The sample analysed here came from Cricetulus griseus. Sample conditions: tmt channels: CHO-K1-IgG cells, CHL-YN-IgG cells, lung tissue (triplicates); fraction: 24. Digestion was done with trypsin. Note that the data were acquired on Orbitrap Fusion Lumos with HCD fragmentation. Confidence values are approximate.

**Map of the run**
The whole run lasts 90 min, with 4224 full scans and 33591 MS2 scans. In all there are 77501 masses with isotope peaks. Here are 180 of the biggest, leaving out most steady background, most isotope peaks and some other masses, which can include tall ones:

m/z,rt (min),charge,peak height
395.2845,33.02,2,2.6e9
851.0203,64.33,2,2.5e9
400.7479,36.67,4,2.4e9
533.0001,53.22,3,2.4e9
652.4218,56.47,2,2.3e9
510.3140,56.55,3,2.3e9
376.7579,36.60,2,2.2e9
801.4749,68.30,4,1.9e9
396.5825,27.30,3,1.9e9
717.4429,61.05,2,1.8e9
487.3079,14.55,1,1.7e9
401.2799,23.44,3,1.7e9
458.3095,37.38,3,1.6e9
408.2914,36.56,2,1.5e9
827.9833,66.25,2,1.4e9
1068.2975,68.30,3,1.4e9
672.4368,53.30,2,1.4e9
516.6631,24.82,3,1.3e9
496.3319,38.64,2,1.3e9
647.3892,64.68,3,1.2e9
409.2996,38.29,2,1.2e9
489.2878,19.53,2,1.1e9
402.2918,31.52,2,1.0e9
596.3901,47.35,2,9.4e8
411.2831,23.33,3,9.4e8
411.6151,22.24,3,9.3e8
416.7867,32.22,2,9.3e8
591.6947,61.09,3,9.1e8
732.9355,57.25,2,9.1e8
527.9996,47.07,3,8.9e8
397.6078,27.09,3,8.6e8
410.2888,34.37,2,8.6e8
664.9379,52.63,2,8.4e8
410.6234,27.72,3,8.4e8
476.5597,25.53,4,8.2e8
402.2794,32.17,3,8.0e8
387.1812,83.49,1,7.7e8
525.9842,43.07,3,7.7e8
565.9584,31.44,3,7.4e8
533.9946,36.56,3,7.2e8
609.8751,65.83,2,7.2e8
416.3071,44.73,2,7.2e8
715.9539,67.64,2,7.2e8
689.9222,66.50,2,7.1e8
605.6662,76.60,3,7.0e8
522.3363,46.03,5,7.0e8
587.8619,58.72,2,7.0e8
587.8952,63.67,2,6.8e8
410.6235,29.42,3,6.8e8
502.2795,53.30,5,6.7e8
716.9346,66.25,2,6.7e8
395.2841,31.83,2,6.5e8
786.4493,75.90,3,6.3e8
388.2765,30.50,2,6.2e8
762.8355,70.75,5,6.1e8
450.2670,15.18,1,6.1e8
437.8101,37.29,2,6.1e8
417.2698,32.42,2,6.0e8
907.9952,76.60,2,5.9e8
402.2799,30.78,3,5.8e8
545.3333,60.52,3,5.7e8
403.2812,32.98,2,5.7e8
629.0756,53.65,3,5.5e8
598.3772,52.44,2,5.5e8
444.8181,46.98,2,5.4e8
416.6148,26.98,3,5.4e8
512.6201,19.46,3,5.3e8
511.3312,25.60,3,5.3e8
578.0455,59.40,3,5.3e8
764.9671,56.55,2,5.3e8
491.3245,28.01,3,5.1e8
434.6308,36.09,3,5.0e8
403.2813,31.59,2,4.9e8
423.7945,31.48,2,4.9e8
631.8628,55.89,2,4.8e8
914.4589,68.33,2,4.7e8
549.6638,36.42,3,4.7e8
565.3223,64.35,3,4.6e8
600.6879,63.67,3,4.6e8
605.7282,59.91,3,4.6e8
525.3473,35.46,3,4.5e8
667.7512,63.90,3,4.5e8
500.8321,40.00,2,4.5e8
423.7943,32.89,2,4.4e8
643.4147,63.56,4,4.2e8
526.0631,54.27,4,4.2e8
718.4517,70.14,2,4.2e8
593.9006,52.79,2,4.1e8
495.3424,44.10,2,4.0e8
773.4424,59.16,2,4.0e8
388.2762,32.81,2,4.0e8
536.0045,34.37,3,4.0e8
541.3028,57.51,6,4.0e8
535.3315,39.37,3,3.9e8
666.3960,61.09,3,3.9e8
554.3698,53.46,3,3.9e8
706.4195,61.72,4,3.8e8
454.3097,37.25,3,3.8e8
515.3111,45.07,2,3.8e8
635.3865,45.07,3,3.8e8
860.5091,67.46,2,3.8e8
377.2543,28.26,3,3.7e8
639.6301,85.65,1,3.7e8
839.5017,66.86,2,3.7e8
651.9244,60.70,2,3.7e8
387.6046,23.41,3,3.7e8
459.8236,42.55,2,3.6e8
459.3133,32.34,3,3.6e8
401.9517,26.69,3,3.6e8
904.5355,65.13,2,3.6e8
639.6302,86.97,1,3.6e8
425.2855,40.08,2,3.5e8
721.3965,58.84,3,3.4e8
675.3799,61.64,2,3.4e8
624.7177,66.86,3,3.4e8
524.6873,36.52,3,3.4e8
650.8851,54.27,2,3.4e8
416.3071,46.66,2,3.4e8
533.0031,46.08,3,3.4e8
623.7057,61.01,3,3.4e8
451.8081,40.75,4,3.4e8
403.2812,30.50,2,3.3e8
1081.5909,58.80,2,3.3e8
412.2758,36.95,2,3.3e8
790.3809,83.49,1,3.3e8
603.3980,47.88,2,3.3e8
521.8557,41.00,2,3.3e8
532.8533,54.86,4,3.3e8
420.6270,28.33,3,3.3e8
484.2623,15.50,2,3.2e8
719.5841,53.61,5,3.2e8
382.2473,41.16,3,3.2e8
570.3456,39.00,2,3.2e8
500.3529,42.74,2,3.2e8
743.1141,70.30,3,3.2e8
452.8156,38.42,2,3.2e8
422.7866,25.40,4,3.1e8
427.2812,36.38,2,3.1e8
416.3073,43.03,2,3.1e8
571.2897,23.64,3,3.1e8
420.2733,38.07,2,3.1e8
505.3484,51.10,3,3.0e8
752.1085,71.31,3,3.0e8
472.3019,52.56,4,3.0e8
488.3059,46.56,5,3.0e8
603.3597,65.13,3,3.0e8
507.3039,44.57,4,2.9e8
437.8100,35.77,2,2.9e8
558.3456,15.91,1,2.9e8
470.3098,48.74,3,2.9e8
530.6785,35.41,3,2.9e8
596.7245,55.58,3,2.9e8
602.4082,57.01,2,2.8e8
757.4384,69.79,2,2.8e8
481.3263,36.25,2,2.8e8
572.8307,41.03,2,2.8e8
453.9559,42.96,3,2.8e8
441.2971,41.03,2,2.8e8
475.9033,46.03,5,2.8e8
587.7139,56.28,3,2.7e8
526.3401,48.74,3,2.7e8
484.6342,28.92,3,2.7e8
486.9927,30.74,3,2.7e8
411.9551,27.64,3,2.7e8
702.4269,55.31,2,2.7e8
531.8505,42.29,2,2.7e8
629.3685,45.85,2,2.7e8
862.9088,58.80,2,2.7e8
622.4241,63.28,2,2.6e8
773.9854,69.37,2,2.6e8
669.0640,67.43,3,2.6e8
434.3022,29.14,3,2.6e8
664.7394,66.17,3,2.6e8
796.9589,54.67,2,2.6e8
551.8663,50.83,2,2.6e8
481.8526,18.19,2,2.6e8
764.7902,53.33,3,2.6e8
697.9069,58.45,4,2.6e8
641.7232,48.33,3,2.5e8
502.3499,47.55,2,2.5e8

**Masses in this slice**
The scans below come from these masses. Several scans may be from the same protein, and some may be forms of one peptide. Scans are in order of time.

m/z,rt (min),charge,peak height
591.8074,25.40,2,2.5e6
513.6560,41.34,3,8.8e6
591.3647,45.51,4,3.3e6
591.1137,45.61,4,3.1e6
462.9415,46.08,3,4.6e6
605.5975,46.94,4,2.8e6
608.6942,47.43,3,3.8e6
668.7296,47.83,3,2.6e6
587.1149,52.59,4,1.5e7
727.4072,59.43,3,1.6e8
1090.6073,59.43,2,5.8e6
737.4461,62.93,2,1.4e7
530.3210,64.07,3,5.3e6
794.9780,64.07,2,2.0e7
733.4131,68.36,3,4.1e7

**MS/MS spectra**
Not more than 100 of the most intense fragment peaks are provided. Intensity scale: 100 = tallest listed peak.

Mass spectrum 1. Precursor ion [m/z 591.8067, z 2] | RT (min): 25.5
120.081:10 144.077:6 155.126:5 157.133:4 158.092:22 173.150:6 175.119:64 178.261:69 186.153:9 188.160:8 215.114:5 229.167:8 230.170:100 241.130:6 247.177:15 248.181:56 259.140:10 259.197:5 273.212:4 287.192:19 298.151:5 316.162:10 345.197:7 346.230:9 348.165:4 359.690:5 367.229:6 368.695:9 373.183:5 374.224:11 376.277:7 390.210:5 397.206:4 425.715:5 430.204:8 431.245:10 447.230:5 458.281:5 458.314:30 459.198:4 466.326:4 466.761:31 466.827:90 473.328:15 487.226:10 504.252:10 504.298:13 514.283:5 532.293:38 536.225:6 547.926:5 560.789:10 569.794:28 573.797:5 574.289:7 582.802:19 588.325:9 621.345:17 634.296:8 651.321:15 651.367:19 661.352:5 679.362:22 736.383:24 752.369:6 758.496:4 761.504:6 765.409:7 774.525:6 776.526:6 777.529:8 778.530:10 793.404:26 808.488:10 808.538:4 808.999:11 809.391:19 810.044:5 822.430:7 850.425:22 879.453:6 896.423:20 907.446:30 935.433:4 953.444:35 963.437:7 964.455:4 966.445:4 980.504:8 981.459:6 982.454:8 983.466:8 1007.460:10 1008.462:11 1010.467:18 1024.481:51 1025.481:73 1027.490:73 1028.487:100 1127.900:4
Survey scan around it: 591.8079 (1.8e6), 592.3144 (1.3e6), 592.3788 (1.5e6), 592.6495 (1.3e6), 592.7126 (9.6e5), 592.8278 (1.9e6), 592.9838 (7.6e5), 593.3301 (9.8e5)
Plausible peptides: {"[+229.1629]-GSGTFGGGGTR": 0.99}
Source protein: ethanolamine-phosphate cytidylyltransferase (H671_7g18351, A0A061I3B5)
Peak identities:
y1: 175.12
y4: 390.21
y5: 447.23
y6: 504.25
y7: 651.32
y8: 752.37
y9: 809.39
y10: 896.42
b1: 287.19
b2: 374.22
b3: 431.25
b4: 532.29
b5: 679.36
b6: 736.38
b7: 793.40
b8: 850.43
b9: 907.45
y1-NH3: 158.09
y2-NH3: 259.14
y3-NH3: 316.16
y4-NH3: 373.18
y5-NH3: 430.20
y5-H2O++: 215.11
y6-NH3: 487.23
y7-NH3: 634.30
b4-H2O: 514.28
b5-H2O: 661.35
a1: 259.20
a2: 346.23
a4: 504.30
a5: 651.37
a7: 765.41
a8: 822.43
a9: 879.45
p-H2O++: 582.80
immonium F: 120.08
whole tag: 230.17

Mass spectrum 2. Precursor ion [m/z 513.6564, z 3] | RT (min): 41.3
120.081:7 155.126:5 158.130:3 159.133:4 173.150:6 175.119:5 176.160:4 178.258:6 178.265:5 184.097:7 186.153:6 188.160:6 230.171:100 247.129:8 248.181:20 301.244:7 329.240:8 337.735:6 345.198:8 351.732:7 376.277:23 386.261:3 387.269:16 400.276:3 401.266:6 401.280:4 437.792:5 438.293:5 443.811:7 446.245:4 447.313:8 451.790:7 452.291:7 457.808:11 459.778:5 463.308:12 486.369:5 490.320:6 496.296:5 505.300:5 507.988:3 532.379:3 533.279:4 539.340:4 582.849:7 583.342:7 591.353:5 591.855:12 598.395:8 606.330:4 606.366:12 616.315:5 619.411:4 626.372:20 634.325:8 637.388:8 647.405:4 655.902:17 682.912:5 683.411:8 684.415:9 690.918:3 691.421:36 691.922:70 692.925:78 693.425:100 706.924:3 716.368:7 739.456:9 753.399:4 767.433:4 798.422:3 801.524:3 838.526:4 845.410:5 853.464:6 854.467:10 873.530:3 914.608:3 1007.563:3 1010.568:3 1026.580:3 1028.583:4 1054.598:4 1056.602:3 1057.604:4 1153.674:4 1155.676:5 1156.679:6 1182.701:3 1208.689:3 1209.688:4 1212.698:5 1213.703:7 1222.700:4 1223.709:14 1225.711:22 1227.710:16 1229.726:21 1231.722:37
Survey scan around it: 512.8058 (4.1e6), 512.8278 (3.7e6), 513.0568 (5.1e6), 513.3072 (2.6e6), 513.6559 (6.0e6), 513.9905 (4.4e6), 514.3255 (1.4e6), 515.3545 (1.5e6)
Plausible peptides: {"[+229.1629]-VK[+229.1629]SEFNK[+229.1629]": 0.90}
Source protein: Tetraspanin (Cd63, A0A3L7IIT8)
Peak identities:
y1: 376.28
y2: 490.32
y3: 637.39
y5: 853.46
b1: 329.24
b3++: 387.27
b4++: 451.79
a1: 301.24
immonium F: 120.08
whole tag: 230.17
b4++ isotope: 452.29

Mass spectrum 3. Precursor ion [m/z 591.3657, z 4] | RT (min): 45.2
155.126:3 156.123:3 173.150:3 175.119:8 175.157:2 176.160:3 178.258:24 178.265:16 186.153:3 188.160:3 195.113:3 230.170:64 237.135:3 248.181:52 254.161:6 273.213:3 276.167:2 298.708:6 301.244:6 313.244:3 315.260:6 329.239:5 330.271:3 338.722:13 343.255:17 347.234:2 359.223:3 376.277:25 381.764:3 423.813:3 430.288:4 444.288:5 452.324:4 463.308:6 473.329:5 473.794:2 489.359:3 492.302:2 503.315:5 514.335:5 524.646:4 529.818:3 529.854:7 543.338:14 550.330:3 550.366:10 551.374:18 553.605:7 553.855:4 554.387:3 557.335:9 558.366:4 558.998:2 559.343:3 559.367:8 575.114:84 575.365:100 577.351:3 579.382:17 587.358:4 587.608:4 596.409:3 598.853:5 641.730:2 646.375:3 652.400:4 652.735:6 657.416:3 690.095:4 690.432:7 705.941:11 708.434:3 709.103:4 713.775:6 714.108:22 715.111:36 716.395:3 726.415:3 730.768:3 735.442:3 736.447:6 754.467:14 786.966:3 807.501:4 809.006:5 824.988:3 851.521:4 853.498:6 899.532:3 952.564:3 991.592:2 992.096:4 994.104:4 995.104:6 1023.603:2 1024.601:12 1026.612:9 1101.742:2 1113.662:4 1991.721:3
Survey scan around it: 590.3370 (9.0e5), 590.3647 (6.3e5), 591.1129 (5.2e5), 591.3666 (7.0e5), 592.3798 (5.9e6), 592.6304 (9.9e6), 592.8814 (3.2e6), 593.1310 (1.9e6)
Plausible peptides: {"[+229.1629]-LPRPPPPEM[+15.9949]PASLK[+229.1629]K[+229.1629] picked at isotope +1": 0.98}
Source protein: Solute carrier family 25 member 3 (Slc25a3, A0A8C2M651)
Peak identities:
y1: 376.28
y3++: 423.81
y6: 1101.74
y6++: 551.37
y10+++: 524.65
b1: 343.26
b3: 596.41
b3++: 298.71
b4++: 347.23
b6++: 444.29
b8: 1113.66
b8++: 557.34
y13-H2O++: 952.56
b3-NH3: 579.38
b4-NH3++: 338.72
a1: 315.26
p-CH4SO++++: 575.11
whole tag: 230.17
p-CH4SO++++ isotope: 575.37

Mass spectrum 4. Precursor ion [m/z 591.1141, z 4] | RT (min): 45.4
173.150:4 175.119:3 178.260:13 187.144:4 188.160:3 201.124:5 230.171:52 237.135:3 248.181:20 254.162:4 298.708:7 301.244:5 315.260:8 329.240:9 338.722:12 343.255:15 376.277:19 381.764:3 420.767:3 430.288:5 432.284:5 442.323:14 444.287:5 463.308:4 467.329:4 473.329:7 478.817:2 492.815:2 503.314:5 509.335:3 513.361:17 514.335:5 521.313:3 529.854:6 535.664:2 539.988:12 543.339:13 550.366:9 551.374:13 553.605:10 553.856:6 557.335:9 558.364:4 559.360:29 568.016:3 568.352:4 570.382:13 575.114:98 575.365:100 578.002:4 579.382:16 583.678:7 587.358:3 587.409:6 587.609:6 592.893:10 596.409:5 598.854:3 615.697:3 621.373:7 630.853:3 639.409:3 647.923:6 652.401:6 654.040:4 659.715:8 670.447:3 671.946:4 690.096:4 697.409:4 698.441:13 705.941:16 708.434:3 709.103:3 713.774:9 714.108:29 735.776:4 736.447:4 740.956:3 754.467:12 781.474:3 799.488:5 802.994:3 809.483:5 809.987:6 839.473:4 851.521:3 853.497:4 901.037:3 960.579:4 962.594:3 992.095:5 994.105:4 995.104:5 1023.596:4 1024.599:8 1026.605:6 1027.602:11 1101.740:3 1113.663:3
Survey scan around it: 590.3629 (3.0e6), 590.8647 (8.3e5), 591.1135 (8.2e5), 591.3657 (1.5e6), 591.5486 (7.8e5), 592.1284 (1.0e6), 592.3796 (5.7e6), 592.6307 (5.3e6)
Plausible peptides: {"[+229.1629]-LPRPPPPEM[+15.9949]PASLK[+229.1629]K[+229.1629]": 0.90}
Source protein: Solute carrier family 25 member 3 (Slc25a3, A0A8C2M651)
Peak identities:
y1: 376.28
y4++: 467.33
y6: 1101.74
y6++: 551.37
b1: 343.26
b3: 596.41
b3++: 298.71
b6++: 444.29
b7++: 492.82
b8: 1113.66
b8++: 557.34
b9++: 630.85
b3-NH3: 579.38
b4-NH3++: 338.72
a1: 315.26
p-CH4SO++++: 575.11
whole tag: 230.17
p-CH4SO++++ isotope: 575.37

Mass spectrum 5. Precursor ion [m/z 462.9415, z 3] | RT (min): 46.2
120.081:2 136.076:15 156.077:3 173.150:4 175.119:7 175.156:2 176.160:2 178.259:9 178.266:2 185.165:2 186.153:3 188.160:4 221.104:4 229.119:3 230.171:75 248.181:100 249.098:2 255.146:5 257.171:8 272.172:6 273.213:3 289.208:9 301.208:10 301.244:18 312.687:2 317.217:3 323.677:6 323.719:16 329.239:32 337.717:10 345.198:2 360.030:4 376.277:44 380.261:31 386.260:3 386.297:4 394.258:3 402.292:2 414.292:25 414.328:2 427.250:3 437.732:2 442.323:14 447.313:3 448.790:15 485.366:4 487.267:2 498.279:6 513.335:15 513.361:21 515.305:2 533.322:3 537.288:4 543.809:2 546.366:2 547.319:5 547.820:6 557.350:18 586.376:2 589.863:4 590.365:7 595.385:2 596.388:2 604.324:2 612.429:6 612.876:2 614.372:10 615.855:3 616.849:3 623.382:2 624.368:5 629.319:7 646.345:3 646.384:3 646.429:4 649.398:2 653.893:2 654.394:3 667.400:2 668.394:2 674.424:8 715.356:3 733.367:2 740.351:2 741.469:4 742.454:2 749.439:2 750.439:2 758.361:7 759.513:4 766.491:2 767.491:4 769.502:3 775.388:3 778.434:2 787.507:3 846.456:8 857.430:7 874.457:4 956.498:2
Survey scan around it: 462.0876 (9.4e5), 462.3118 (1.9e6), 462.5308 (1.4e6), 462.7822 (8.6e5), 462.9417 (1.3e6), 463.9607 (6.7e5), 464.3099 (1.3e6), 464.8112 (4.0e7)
Plausible peptides: {"[+229.1629]-ALVVEMSRPR": 0.99}
Source protein: RNA-binding protein 14 (LOC100757535, A0A061I8L8)
Peak identities:
y1: 175.12
y2: 272.17
y4: 515.31
y5: 646.35
y5++: 323.68
y6: 775.39
y7: 874.46
y7++: 437.73
y8++: 487.27
y9++: 543.81
b1: 301.21
b2: 414.29
b3: 513.36
b4: 612.43
b5: 741.47
y2-NH3: 255.15
y4-NH3: 498.28
y5-NH3: 629.32
y6-NH3: 758.36
y7-NH3: 857.43
y8-NH3: 956.50
a1: 273.21
a2: 386.30
a3: 485.37
whole tag: 230.17

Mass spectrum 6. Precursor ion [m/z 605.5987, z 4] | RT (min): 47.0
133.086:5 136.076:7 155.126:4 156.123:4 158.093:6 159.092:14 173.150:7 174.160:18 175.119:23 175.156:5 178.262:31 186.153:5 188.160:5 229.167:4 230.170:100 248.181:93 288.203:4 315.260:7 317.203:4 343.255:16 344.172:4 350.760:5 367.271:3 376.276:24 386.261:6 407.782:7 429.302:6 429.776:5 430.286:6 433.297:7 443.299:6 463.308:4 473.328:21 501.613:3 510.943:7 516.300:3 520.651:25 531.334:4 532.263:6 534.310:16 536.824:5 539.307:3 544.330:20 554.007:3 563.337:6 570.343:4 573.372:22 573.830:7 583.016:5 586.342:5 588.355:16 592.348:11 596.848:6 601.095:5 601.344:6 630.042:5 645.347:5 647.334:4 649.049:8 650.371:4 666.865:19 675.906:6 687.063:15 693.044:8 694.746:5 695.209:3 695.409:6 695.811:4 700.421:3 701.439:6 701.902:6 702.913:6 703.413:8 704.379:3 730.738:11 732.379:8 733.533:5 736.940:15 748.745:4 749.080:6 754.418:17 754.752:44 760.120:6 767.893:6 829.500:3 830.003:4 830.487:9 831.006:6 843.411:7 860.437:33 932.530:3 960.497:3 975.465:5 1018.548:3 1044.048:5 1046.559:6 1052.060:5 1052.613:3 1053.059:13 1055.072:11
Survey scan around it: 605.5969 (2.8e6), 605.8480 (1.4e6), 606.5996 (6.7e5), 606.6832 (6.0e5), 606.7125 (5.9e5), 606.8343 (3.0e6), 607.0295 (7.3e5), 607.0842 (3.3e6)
Plausible peptides: {"[+229.1629]-LK[+229.1629]NASDK[+229.1629]DQSLGNWR": 0.99}
Source protein: Lamin-B2 (Lmnb2, A0A9J7G319)
Peak identities:
y1: 175.12
y4: 532.26
y5: 645.35
y6: 732.38
y7: 860.44
y8: 975.47
y9++: 666.87
y11++: 767.89
y14+++: 693.04
b1: 343.26
b2++: 350.76
b3++: 407.78
b4++: 443.30
b6++: 544.33
b8+++: 520.65
b9+++: 563.34
b10+++: 592.35
b11+++: 630.04
b12+++: 649.05
b13+++: 687.06
y1-NH3: 158.09
y2-NH3: 344.17
y7-NH3: 843.41
a1: 315.26
p-H2O++++: 601.10
p-NH3++++: 601.34
immonium W: 159.09
whole tag: 230.17

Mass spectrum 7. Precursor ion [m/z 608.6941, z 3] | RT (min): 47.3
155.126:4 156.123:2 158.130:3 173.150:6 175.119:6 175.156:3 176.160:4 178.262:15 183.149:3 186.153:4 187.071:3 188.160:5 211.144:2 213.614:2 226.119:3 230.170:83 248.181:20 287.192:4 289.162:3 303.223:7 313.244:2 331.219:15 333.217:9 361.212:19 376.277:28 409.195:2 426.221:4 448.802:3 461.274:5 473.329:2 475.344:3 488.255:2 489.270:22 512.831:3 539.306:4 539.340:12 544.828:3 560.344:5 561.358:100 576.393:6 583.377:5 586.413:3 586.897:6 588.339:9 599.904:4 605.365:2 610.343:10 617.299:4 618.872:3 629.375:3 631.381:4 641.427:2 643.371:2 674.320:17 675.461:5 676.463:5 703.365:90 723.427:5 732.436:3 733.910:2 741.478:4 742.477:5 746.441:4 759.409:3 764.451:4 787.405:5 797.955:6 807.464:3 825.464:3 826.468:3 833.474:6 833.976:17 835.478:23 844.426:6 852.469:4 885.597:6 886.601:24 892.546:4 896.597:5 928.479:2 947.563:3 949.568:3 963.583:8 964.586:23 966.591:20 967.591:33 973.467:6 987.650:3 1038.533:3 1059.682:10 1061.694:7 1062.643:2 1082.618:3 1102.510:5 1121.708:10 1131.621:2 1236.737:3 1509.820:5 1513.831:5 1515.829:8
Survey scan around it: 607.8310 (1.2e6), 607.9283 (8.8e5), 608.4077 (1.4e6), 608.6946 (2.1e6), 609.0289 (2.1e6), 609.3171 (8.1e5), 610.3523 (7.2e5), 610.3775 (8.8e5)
Plausible peptides: {"[+229.1629]-MQVDPQK[+229.1629]YK[+229.1629]": 0.99}
Source protein: Solute carrier family 25 member 3 (Slc25a3, A0A8C2M651)
Peak identities:
y1: 376.28
y2: 539.34
y3: 896.60
y3++: 448.80
y4++: 512.83
y5: 1121.71
y5++: 561.36
y6: 1236.74
y6++: 618.87
y8++: 732.44
b1: 361.21
b2: 489.27
b3: 588.34
b4: 703.37
b6: 928.48
b7++: 643.37
y8-H2O++: 723.43
a1: 333.22
a2: 461.27
a3: 560.34
internal PQK[+229.1629]: 583.38
internal PQK[+229.1629]Y: 746.44
whole tag: 230.17

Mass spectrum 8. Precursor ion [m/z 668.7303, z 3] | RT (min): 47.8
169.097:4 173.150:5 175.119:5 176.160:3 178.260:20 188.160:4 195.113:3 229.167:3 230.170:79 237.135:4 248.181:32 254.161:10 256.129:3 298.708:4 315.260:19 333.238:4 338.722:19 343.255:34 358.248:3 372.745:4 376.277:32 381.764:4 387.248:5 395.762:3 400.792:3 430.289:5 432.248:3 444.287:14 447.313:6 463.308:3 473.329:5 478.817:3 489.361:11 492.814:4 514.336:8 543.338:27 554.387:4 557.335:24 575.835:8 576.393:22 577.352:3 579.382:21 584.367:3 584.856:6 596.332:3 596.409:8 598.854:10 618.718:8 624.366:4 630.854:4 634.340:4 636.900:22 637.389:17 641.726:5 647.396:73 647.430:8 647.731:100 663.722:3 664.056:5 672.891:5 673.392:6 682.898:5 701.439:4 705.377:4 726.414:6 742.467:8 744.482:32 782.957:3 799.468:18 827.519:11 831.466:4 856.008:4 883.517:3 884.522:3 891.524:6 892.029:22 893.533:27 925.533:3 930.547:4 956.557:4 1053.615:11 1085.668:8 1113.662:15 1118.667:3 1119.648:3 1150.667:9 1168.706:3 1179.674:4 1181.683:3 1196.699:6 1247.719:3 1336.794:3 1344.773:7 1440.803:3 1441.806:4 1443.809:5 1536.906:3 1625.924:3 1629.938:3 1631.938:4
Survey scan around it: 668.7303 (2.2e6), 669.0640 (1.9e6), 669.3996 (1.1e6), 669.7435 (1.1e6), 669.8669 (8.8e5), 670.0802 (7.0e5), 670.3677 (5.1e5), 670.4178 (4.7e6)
Against scan 4, the neutral mass is about 357.26 Da lighter. Recurring here: scan 4's b3, b3++, b6++, b7++, b8, b8++, b9++ and y1. Moved by the same mass, divided by the ion's charge: scan 4's y6 to 744.48 (y5 here), y6++ to 372.75 (y5++ here).
Plausible peptides: {"[+229.1629]-LPRPPPPEM[+15.9949]PASLK[+229.1629]": 0.99}
Source protein: Solute carrier family 25 member 3 (Slc25a3, A0A8C2M651)
Peak identities:
y1: 376.28
y2: 489.36
y3: 576.39
y4: 647.43
y5: 744.48
y5++: 372.75
y6: 891.52
y13++: 831.47
b1: 343.26
b3: 596.41
b3++: 298.71
b5++: 395.76
b6++: 444.29
b7++: 492.81
b8: 1113.66
b8++: 557.34
b9++: 630.85
y6-CH4SO: 827.52
y7-CH4SO: 956.56
y8-CH4SO: 1053.62
y9-CH4SO: 1150.67
y10-CH4SO: 1247.72
y11-CH4SO: 1344.77
y13-CH4SO++: 799.47
b3-NH3: 579.38
b4-NH3++: 338.72
b5-NH3++: 387.25
b9-CH4SO: 1196.70
a1: 315.26
a8: 1085.67
p-CH4SO+++: 647.40
internal PAS: 256.13
whole tag: 230.17
p-CH4SO+++ isotope: 647.73

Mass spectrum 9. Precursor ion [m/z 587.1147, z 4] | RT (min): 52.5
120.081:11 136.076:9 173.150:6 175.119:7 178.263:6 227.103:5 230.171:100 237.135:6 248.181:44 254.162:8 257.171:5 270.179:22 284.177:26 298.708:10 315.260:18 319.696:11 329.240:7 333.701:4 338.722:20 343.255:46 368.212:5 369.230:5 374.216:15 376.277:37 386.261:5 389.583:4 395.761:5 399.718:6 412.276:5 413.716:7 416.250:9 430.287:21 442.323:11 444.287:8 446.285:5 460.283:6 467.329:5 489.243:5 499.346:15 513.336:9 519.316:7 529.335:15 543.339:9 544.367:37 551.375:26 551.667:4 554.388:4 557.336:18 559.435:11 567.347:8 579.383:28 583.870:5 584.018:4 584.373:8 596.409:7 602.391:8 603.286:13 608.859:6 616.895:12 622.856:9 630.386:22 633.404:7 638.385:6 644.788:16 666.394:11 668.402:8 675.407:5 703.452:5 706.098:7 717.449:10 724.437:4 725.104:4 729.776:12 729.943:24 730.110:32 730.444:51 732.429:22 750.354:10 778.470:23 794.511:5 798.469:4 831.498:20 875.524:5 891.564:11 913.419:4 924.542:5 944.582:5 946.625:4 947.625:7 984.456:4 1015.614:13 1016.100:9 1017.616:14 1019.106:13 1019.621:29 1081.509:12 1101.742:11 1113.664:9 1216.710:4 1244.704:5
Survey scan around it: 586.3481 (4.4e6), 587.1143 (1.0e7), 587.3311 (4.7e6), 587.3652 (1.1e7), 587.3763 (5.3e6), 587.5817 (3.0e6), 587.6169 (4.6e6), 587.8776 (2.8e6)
Relative to scan 4, this peptide measures about 16.00 Da lighter. The peaks in common include that scan's b3++, b6++, b8, b8++, y1, y4++, y6 and y6++. Shifted by that mass, divided by the ion's charge: scan 4's b9++ to 622.86.
Plausible peptides: {"[+229.1629]-LPRPPPPEMPASLK[+229.1629]K[+229.1629]": 0.99}
Source protein: Solute carrier family 25 member 3 (Slc25a3, A0A8C2M651)
Peak identities:
y1: 376.28
y4++: 467.33
y6: 1101.74
y6++: 551.38
y7++: 616.90
y9++: 729.94
y10++: 778.47
y10+++: 519.32
y11+++: 551.67
y12++: 875.52
y12+++: 584.02
y14+++: 668.40
b1: 343.26
b3: 596.41
b3++: 298.71
b5++: 395.76
b6++: 444.29
b8: 1113.66
b8++: 557.34
b9: 1244.70
b9++: 622.86
b3-NH3: 579.38
b4-NH3++: 338.72
a1: 315.26
a9: 1216.71
whole tag: 230.17
Looks chimeric with: [+229.1629]-LVGMPAK[+229.1629], 2+, precursor 587.38. Ions: b2 442.32, b3 499.35, y3 544.37, b4 630.39, y4 675.41, y5 732.43, y6 831.50

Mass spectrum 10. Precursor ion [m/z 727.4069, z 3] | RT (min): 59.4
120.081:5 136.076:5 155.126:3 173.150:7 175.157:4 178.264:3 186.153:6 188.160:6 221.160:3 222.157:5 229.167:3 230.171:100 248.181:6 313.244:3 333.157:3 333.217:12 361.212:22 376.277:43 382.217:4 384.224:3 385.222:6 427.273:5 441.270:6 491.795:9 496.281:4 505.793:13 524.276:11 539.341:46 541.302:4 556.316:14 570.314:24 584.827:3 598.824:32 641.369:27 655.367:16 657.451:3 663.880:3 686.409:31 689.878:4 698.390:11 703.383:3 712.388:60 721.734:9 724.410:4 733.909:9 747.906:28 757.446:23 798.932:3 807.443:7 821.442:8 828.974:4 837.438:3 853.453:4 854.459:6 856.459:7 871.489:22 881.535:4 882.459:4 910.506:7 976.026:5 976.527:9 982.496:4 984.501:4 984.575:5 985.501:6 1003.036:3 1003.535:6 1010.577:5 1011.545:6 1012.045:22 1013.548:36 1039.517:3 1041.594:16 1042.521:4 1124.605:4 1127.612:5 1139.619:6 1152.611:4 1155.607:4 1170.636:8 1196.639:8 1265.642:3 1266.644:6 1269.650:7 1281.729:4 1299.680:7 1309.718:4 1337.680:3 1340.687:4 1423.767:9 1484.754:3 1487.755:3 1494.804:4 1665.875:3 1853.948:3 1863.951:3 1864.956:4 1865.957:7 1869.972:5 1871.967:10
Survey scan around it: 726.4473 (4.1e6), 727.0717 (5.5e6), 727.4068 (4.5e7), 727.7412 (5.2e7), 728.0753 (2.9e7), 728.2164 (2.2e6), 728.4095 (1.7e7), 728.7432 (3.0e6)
Plausible peptides: {"[+229.1629]-MYK[+229.1629]EEGLNAFYK[+229.1629]": 0.99}
Source protein: Solute carrier family 25 member 3 (Slc25a3, A0A8C2M651)
Peak identities:
y1: 376.28
y2: 539.34
y3: 686.41
y4: 757.45
y5: 871.49
y6: 984.58
y7: 1041.59
y8: 1170.64
y9: 1299.68
y10++: 828.97
y11++: 910.51
b1: 361.21
b2: 524.28
b3: 881.54
b3++: 441.27
b4: 1010.58
b4++: 505.79
b5: 1139.62
b5++: 570.31
b6: 1196.64
b6++: 598.82
b7: 1309.72
b7++: 655.37
b8: 1423.77
b8++: 712.39
b9: 1494.80
b9++: 747.91
b10++: 821.44
y5-NH3: 854.46
b8-H2O++: 703.38
a1: 333.22
a2: 496.28
a7: 1281.73
p-NH3+++: 721.73
internal NAF: 333.16
immonium F: 120.08
immonium Y: 136.08
whole tag: 230.17

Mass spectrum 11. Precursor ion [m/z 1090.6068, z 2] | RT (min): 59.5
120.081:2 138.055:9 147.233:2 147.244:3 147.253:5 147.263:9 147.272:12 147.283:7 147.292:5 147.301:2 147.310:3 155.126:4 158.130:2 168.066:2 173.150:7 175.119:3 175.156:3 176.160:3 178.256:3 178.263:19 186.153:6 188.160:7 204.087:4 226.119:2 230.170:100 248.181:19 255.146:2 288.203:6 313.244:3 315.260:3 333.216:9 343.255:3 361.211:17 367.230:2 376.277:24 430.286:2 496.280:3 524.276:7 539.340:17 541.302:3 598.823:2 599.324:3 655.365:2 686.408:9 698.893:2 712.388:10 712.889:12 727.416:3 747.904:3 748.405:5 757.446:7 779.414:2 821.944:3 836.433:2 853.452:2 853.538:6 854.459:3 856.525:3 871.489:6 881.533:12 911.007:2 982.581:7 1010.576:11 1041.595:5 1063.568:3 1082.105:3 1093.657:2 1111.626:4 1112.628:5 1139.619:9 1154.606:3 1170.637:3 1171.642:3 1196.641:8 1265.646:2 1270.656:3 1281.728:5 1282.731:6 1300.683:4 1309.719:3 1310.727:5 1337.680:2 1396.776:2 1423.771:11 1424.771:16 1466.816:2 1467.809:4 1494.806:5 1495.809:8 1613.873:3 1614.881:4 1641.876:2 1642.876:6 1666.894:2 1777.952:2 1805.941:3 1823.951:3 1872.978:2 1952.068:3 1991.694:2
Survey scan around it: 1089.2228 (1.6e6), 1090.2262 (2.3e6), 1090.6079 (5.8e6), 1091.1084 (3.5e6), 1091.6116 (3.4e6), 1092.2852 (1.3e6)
The same neutral mass as scan 10, in a different charge state and at about the same time. The peaks in common include that scan's b9++, y1, y2, y3, y4, y5, y7 and y8.
Plausible peptides: {"[+229.1629]-MYK[+229.1629]EEGLNAFYK[+229.1629]": 0.99}
Source protein: Solute carrier family 25 member 3 (Slc25a3, A0A8C2M651)
Peak identities:
y1: 376.28
y2: 539.34
y3: 686.41
y4: 757.45
y5: 871.49
y7: 1041.60
y8: 1170.64
b1: 361.21
b2: 524.28
b3: 881.53
b4: 1010.58
b5: 1139.62
b6: 1196.64
b6++: 598.82
b7: 1309.72
b7++: 655.37
b8: 1423.77
b8++: 712.39
b9: 1494.81
b9++: 747.90
b10: 1641.88
y5-NH3: 854.46
a1: 333.22
a2: 496.28
a3: 853.54
a4: 982.58
a5: 1111.63
a7: 1281.73
a9: 1466.82
a10: 1613.87
internal YK[+229.1629]EE: 779.41
immonium F: 120.08
whole tag: 230.17
b6++ isotope: 599.32
b8++ isotope: 712.89
b9++ isotope: 748.41
a5 isotope: 1112.63
y8 isotope: 1171.64
a7 isotope: 1282.73
b8 isotope: 1424.77
a9 isotope: 1467.81
b9 isotope: 1495.81
a10 isotope: 1614.88

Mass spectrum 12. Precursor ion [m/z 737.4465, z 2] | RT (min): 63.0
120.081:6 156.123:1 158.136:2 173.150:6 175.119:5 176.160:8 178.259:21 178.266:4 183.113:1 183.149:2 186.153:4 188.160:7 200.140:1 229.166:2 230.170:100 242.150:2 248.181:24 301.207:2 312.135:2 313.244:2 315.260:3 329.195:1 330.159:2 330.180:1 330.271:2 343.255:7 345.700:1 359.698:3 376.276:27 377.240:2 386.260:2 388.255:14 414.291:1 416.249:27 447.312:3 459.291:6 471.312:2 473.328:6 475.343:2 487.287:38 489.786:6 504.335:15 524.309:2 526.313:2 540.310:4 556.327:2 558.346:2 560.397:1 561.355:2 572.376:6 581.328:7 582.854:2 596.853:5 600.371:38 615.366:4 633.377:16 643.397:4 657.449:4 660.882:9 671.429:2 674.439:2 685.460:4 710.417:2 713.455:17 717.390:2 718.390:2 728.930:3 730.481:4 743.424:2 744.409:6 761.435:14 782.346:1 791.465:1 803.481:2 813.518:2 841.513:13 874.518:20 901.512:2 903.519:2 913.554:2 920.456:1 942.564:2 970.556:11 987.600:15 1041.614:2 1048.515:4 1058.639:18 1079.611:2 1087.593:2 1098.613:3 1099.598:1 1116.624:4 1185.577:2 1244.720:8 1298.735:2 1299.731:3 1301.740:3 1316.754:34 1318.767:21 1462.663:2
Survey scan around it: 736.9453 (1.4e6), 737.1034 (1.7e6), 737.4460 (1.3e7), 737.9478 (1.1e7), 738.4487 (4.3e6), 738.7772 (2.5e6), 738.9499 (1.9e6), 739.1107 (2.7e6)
Plausible peptides: {"[+229.1629]-WALLQEQK[+229.1629]": 0.99}
Source protein: Keratin, type II cytoskeletal 7 (LOC100771838, A0A9J7JC58) (or a close relative)
Peak identities:
y1: 376.28
y2: 504.34
y3: 633.38
y4: 761.44
y5: 874.52
y6: 987.60
y7: 1058.64
b1: 416.25
b2: 487.29
b3: 600.37
b4: 713.46
b5: 841.51
b6: 970.56
b7: 1098.61
y3-H2O: 615.37
y4-H2O: 743.42
y4-NH3: 744.41
y7-NH3: 1041.61
a1: 388.26
a2: 459.29
a3: 572.38
a4: 685.46
a5: 813.52
a6: 942.56
p-NH3++: 728.93
internal LQ: 242.15
whole tag: 230.17

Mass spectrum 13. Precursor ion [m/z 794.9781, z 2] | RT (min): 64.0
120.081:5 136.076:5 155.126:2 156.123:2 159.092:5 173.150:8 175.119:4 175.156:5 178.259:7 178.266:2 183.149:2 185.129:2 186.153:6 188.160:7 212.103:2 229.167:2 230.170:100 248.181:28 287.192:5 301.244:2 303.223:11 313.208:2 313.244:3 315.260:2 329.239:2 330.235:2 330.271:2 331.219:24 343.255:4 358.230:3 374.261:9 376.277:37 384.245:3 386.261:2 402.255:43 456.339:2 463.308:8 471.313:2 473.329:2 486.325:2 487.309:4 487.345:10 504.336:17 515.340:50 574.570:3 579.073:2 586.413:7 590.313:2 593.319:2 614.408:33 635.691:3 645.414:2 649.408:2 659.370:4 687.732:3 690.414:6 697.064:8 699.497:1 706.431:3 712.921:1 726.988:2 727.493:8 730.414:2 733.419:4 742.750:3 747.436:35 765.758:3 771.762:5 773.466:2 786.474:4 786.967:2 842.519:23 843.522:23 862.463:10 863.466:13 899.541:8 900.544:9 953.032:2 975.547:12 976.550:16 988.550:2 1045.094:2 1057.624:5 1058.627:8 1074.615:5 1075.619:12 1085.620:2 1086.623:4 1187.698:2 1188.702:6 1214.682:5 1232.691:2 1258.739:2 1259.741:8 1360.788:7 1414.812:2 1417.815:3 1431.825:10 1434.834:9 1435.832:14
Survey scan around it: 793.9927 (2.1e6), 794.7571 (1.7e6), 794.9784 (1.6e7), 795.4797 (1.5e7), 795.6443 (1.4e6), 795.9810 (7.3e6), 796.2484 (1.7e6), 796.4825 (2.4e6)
Plausible peptides: {"[+229.1629]-TALVLDGWQK[+229.1629]": 0.99}
Source protein: Tetraspanin (Cd63, A0A3L7IIT8)
Peak identities:
y1: 376.28
y2: 504.34
y3: 690.41
y4: 747.44
y5: 862.46
y6: 975.55
y7: 1074.62
y8: 1187.70
y9: 1258.74
b1: 331.22
b2: 402.26
b3: 515.34
b4: 614.41
b5: 727.49
b6: 842.52
b7: 899.54
b8: 1085.62
y2-H2O: 486.33
y2-NH3: 487.31
y4-NH3: 730.41
b2-H2O: 384.25
a1: 303.22
a2: 374.26
a3: 487.35
a4: 586.41
a5: 699.50
a8: 1057.62
internal AL: 185.13
immonium W: 159.09
whole tag: 230.17
b6 isotope: 843.52
b7 isotope: 900.54

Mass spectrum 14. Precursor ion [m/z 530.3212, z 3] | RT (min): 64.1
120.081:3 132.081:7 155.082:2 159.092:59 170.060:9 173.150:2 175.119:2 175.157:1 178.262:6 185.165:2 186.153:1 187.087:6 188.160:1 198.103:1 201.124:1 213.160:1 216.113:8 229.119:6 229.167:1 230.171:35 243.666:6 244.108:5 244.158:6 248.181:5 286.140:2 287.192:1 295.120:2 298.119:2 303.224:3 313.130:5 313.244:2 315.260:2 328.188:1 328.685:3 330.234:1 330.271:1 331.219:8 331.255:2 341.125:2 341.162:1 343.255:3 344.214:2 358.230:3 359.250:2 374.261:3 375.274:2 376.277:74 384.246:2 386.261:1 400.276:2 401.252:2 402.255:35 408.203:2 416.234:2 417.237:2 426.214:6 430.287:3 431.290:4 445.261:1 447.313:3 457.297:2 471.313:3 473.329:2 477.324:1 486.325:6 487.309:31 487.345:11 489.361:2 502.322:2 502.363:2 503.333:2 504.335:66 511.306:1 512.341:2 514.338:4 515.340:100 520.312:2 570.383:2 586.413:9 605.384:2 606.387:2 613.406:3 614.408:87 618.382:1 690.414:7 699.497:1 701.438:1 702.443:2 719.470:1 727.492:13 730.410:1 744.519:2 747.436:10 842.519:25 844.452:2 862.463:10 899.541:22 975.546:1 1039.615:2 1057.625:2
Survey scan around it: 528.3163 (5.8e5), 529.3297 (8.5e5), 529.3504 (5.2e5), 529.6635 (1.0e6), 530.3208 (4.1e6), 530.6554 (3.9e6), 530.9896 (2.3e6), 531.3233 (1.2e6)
Same neutral mass as scan 13, in a different charge state and at about the same time. The peaks in common include that scan's b6, b7, y1, y2, y3, y4, y5 and y6.
Plausible peptides: {"[+229.1629]-TALVLDGWQK[+229.1629]": 0.99}
Source protein: Tetraspanin (Cd63, A0A3L7IIT8)
Peak identities:
y1: 376.28
y2: 504.34
y3: 690.41
y4: 747.44
y5: 862.46
y6: 975.55
b1: 331.22
b2: 402.26
b3: 515.34
b4: 614.41
b5: 727.49
b6: 842.52
b7: 899.54
y1-NH3: 359.25
y2-H2O: 486.33
y2-NH3: 487.31
y2-NH3++: 244.16
y4-NH3: 730.41
y5-H2O: 844.45
b2-H2O: 384.25
a1: 303.22
a2: 374.26
a3: 487.35
a4: 586.41
a5: 699.50
internal LV-CO: 185.17
internal LD-CO: 201.12
internal LV: 213.16
internal GW-CO: 216.11
internal LD: 229.12
internal GW: 244.11
internal LDG: 286.14
internal VLD: 328.19
immonium W: 159.09
whole tag: 230.17

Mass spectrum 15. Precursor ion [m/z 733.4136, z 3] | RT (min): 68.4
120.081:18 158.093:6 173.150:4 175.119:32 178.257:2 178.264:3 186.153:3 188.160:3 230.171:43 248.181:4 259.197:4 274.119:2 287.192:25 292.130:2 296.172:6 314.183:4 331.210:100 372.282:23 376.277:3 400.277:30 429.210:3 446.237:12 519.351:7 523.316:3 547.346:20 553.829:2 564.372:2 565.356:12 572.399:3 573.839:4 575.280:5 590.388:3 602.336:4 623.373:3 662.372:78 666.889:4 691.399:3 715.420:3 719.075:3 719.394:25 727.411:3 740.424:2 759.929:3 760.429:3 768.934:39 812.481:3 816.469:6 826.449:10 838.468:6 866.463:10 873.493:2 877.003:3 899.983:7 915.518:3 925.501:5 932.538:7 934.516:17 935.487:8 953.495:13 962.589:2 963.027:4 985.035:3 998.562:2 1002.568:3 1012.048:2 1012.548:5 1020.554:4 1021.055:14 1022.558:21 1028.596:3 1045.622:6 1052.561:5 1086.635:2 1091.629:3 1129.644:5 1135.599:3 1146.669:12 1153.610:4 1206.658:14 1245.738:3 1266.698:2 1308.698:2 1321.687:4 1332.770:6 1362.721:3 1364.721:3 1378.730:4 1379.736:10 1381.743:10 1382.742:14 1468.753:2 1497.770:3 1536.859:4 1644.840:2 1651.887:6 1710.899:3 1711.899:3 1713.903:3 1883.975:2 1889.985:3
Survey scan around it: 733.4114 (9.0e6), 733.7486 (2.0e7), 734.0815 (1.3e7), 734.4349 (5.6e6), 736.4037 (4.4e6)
Plausible peptides: {"[+229.1629]-GIFN[+0.9840]GFSVTLK[+229.1629]EDGVR": 0.99}
Source protein: Solute carrier family 25 member 3 (Slc25a3, A0A8C2M651)
Peak identities:
y1: 175.12
y3: 331.21
y4: 446.24
y5: 575.28
y6: 932.54
y7: 1045.62
y7++: 523.32
y8: 1146.67
y8++: 573.84
y9: 1245.74
y9++: 623.37
y10: 1332.77
y10++: 666.89
y11++: 740.42
y12: 1536.86
y12++: 768.93
y13: 1651.89
y13++: 826.45
y14++: 899.98
b1: 287.19
b2: 400.28
b3: 547.35
b4: 662.37
b5: 719.39
b6: 866.46
b7: 953.50
b8: 1052.56
b9: 1153.61
b10: 1266.70
b11++: 812.48
b12++: 877.00
b13++: 934.52
b14++: 963.03
y1-NH3: 158.09
y3-NH3: 314.18
y4-NH3: 429.21
y6-NH3: 915.52
y7-NH3: 1028.60
y8-NH3: 1129.64
y12-H2O++: 759.93
b7-H2O: 935.49
b9-H2O: 1135.60
a1: 259.20
a2: 372.28
a3: 519.35
a5: 691.40
a6: 838.47
a7: 925.50
p-H2O+++: 727.41
internal GFS-H2O: 274.12
internal GFS: 292.13
internal TLK[+229.1629]: 572.40
internal K[+229.1629]ED: 602.34
internal LK[+229.1629]ED: 715.42
immonium F: 120.08
whole tag: 230.17
y12-H2O++ isotope: 760.43

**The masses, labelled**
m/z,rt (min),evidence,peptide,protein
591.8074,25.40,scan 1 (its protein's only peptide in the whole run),[+229.1629]-GSGTFGGGGTR,ethanolamine-phosphate cytidylyltransferase (A0A061I3B5) (rests on one peptide)
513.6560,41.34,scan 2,[+229.1629]-VK[+229.1629]SEFNK[+229.1629],Cd63
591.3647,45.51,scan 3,[+229.1629]-LPRPPPPEM[+15.9949]PASLK[+229.1629]K[+229.1629] picked at isotope +1,Slc25a3
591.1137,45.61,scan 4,[+229.1629]-LPRPPPPEM[+15.9949]PASLK[+229.1629]K[+229.1629],Slc25a3
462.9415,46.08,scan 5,[+229.1629]-ALVVEMSRPR,RNA-binding protein 14 (A0A061I8L8)
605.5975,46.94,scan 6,[+229.1629]-LK[+229.1629]NASDK[+229.1629]DQSLGNWR,Lmnb2
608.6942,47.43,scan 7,[+229.1629]-MQVDPQK[+229.1629]YK[+229.1629],Slc25a3
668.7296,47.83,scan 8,[+229.1629]-LPRPPPPEM[+15.9949]PASLK[+229.1629],Slc25a3
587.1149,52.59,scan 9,[+229.1629]-LPRPPPPEMPASLK[+229.1629]K[+229.1629],Slc25a3
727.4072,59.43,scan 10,[+229.1629]-MYK[+229.1629]EEGLNAFYK[+229.1629],Slc25a3
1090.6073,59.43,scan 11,[+229.1629]-MYK[+229.1629]EEGLNAFYK[+229.1629],Slc25a3
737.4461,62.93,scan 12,[+229.1629]-WALLQEQK[+229.1629],"Keratin, type II cytoskeletal 7 (A0A9J7JC58) (or a close relative)"
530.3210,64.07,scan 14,[+229.1629]-TALVLDGWQK[+229.1629],Cd63
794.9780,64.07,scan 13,[+229.1629]-TALVLDGWQK[+229.1629],Cd63
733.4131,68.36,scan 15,[+229.1629]-GIFN[+0.9840]GFSVTLK[+229.1629]EDGVR,Slc25a3

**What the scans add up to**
- Scans 2, 13 and 14: 2 peptides of Tetraspanin (Cd63, A0A3L7IIT8). These scans cover residues 111-117 and 132-141 of its 238 residues.
- Scans 3, 4, 7, 8, 9, 10, 11 and 15: 5 peptides of Solute carrier family 25 member 3 (Slc25a3, A0A8C2M651). These scans cover residues 89-113, 203-214 and 338-352 of its 358 residues.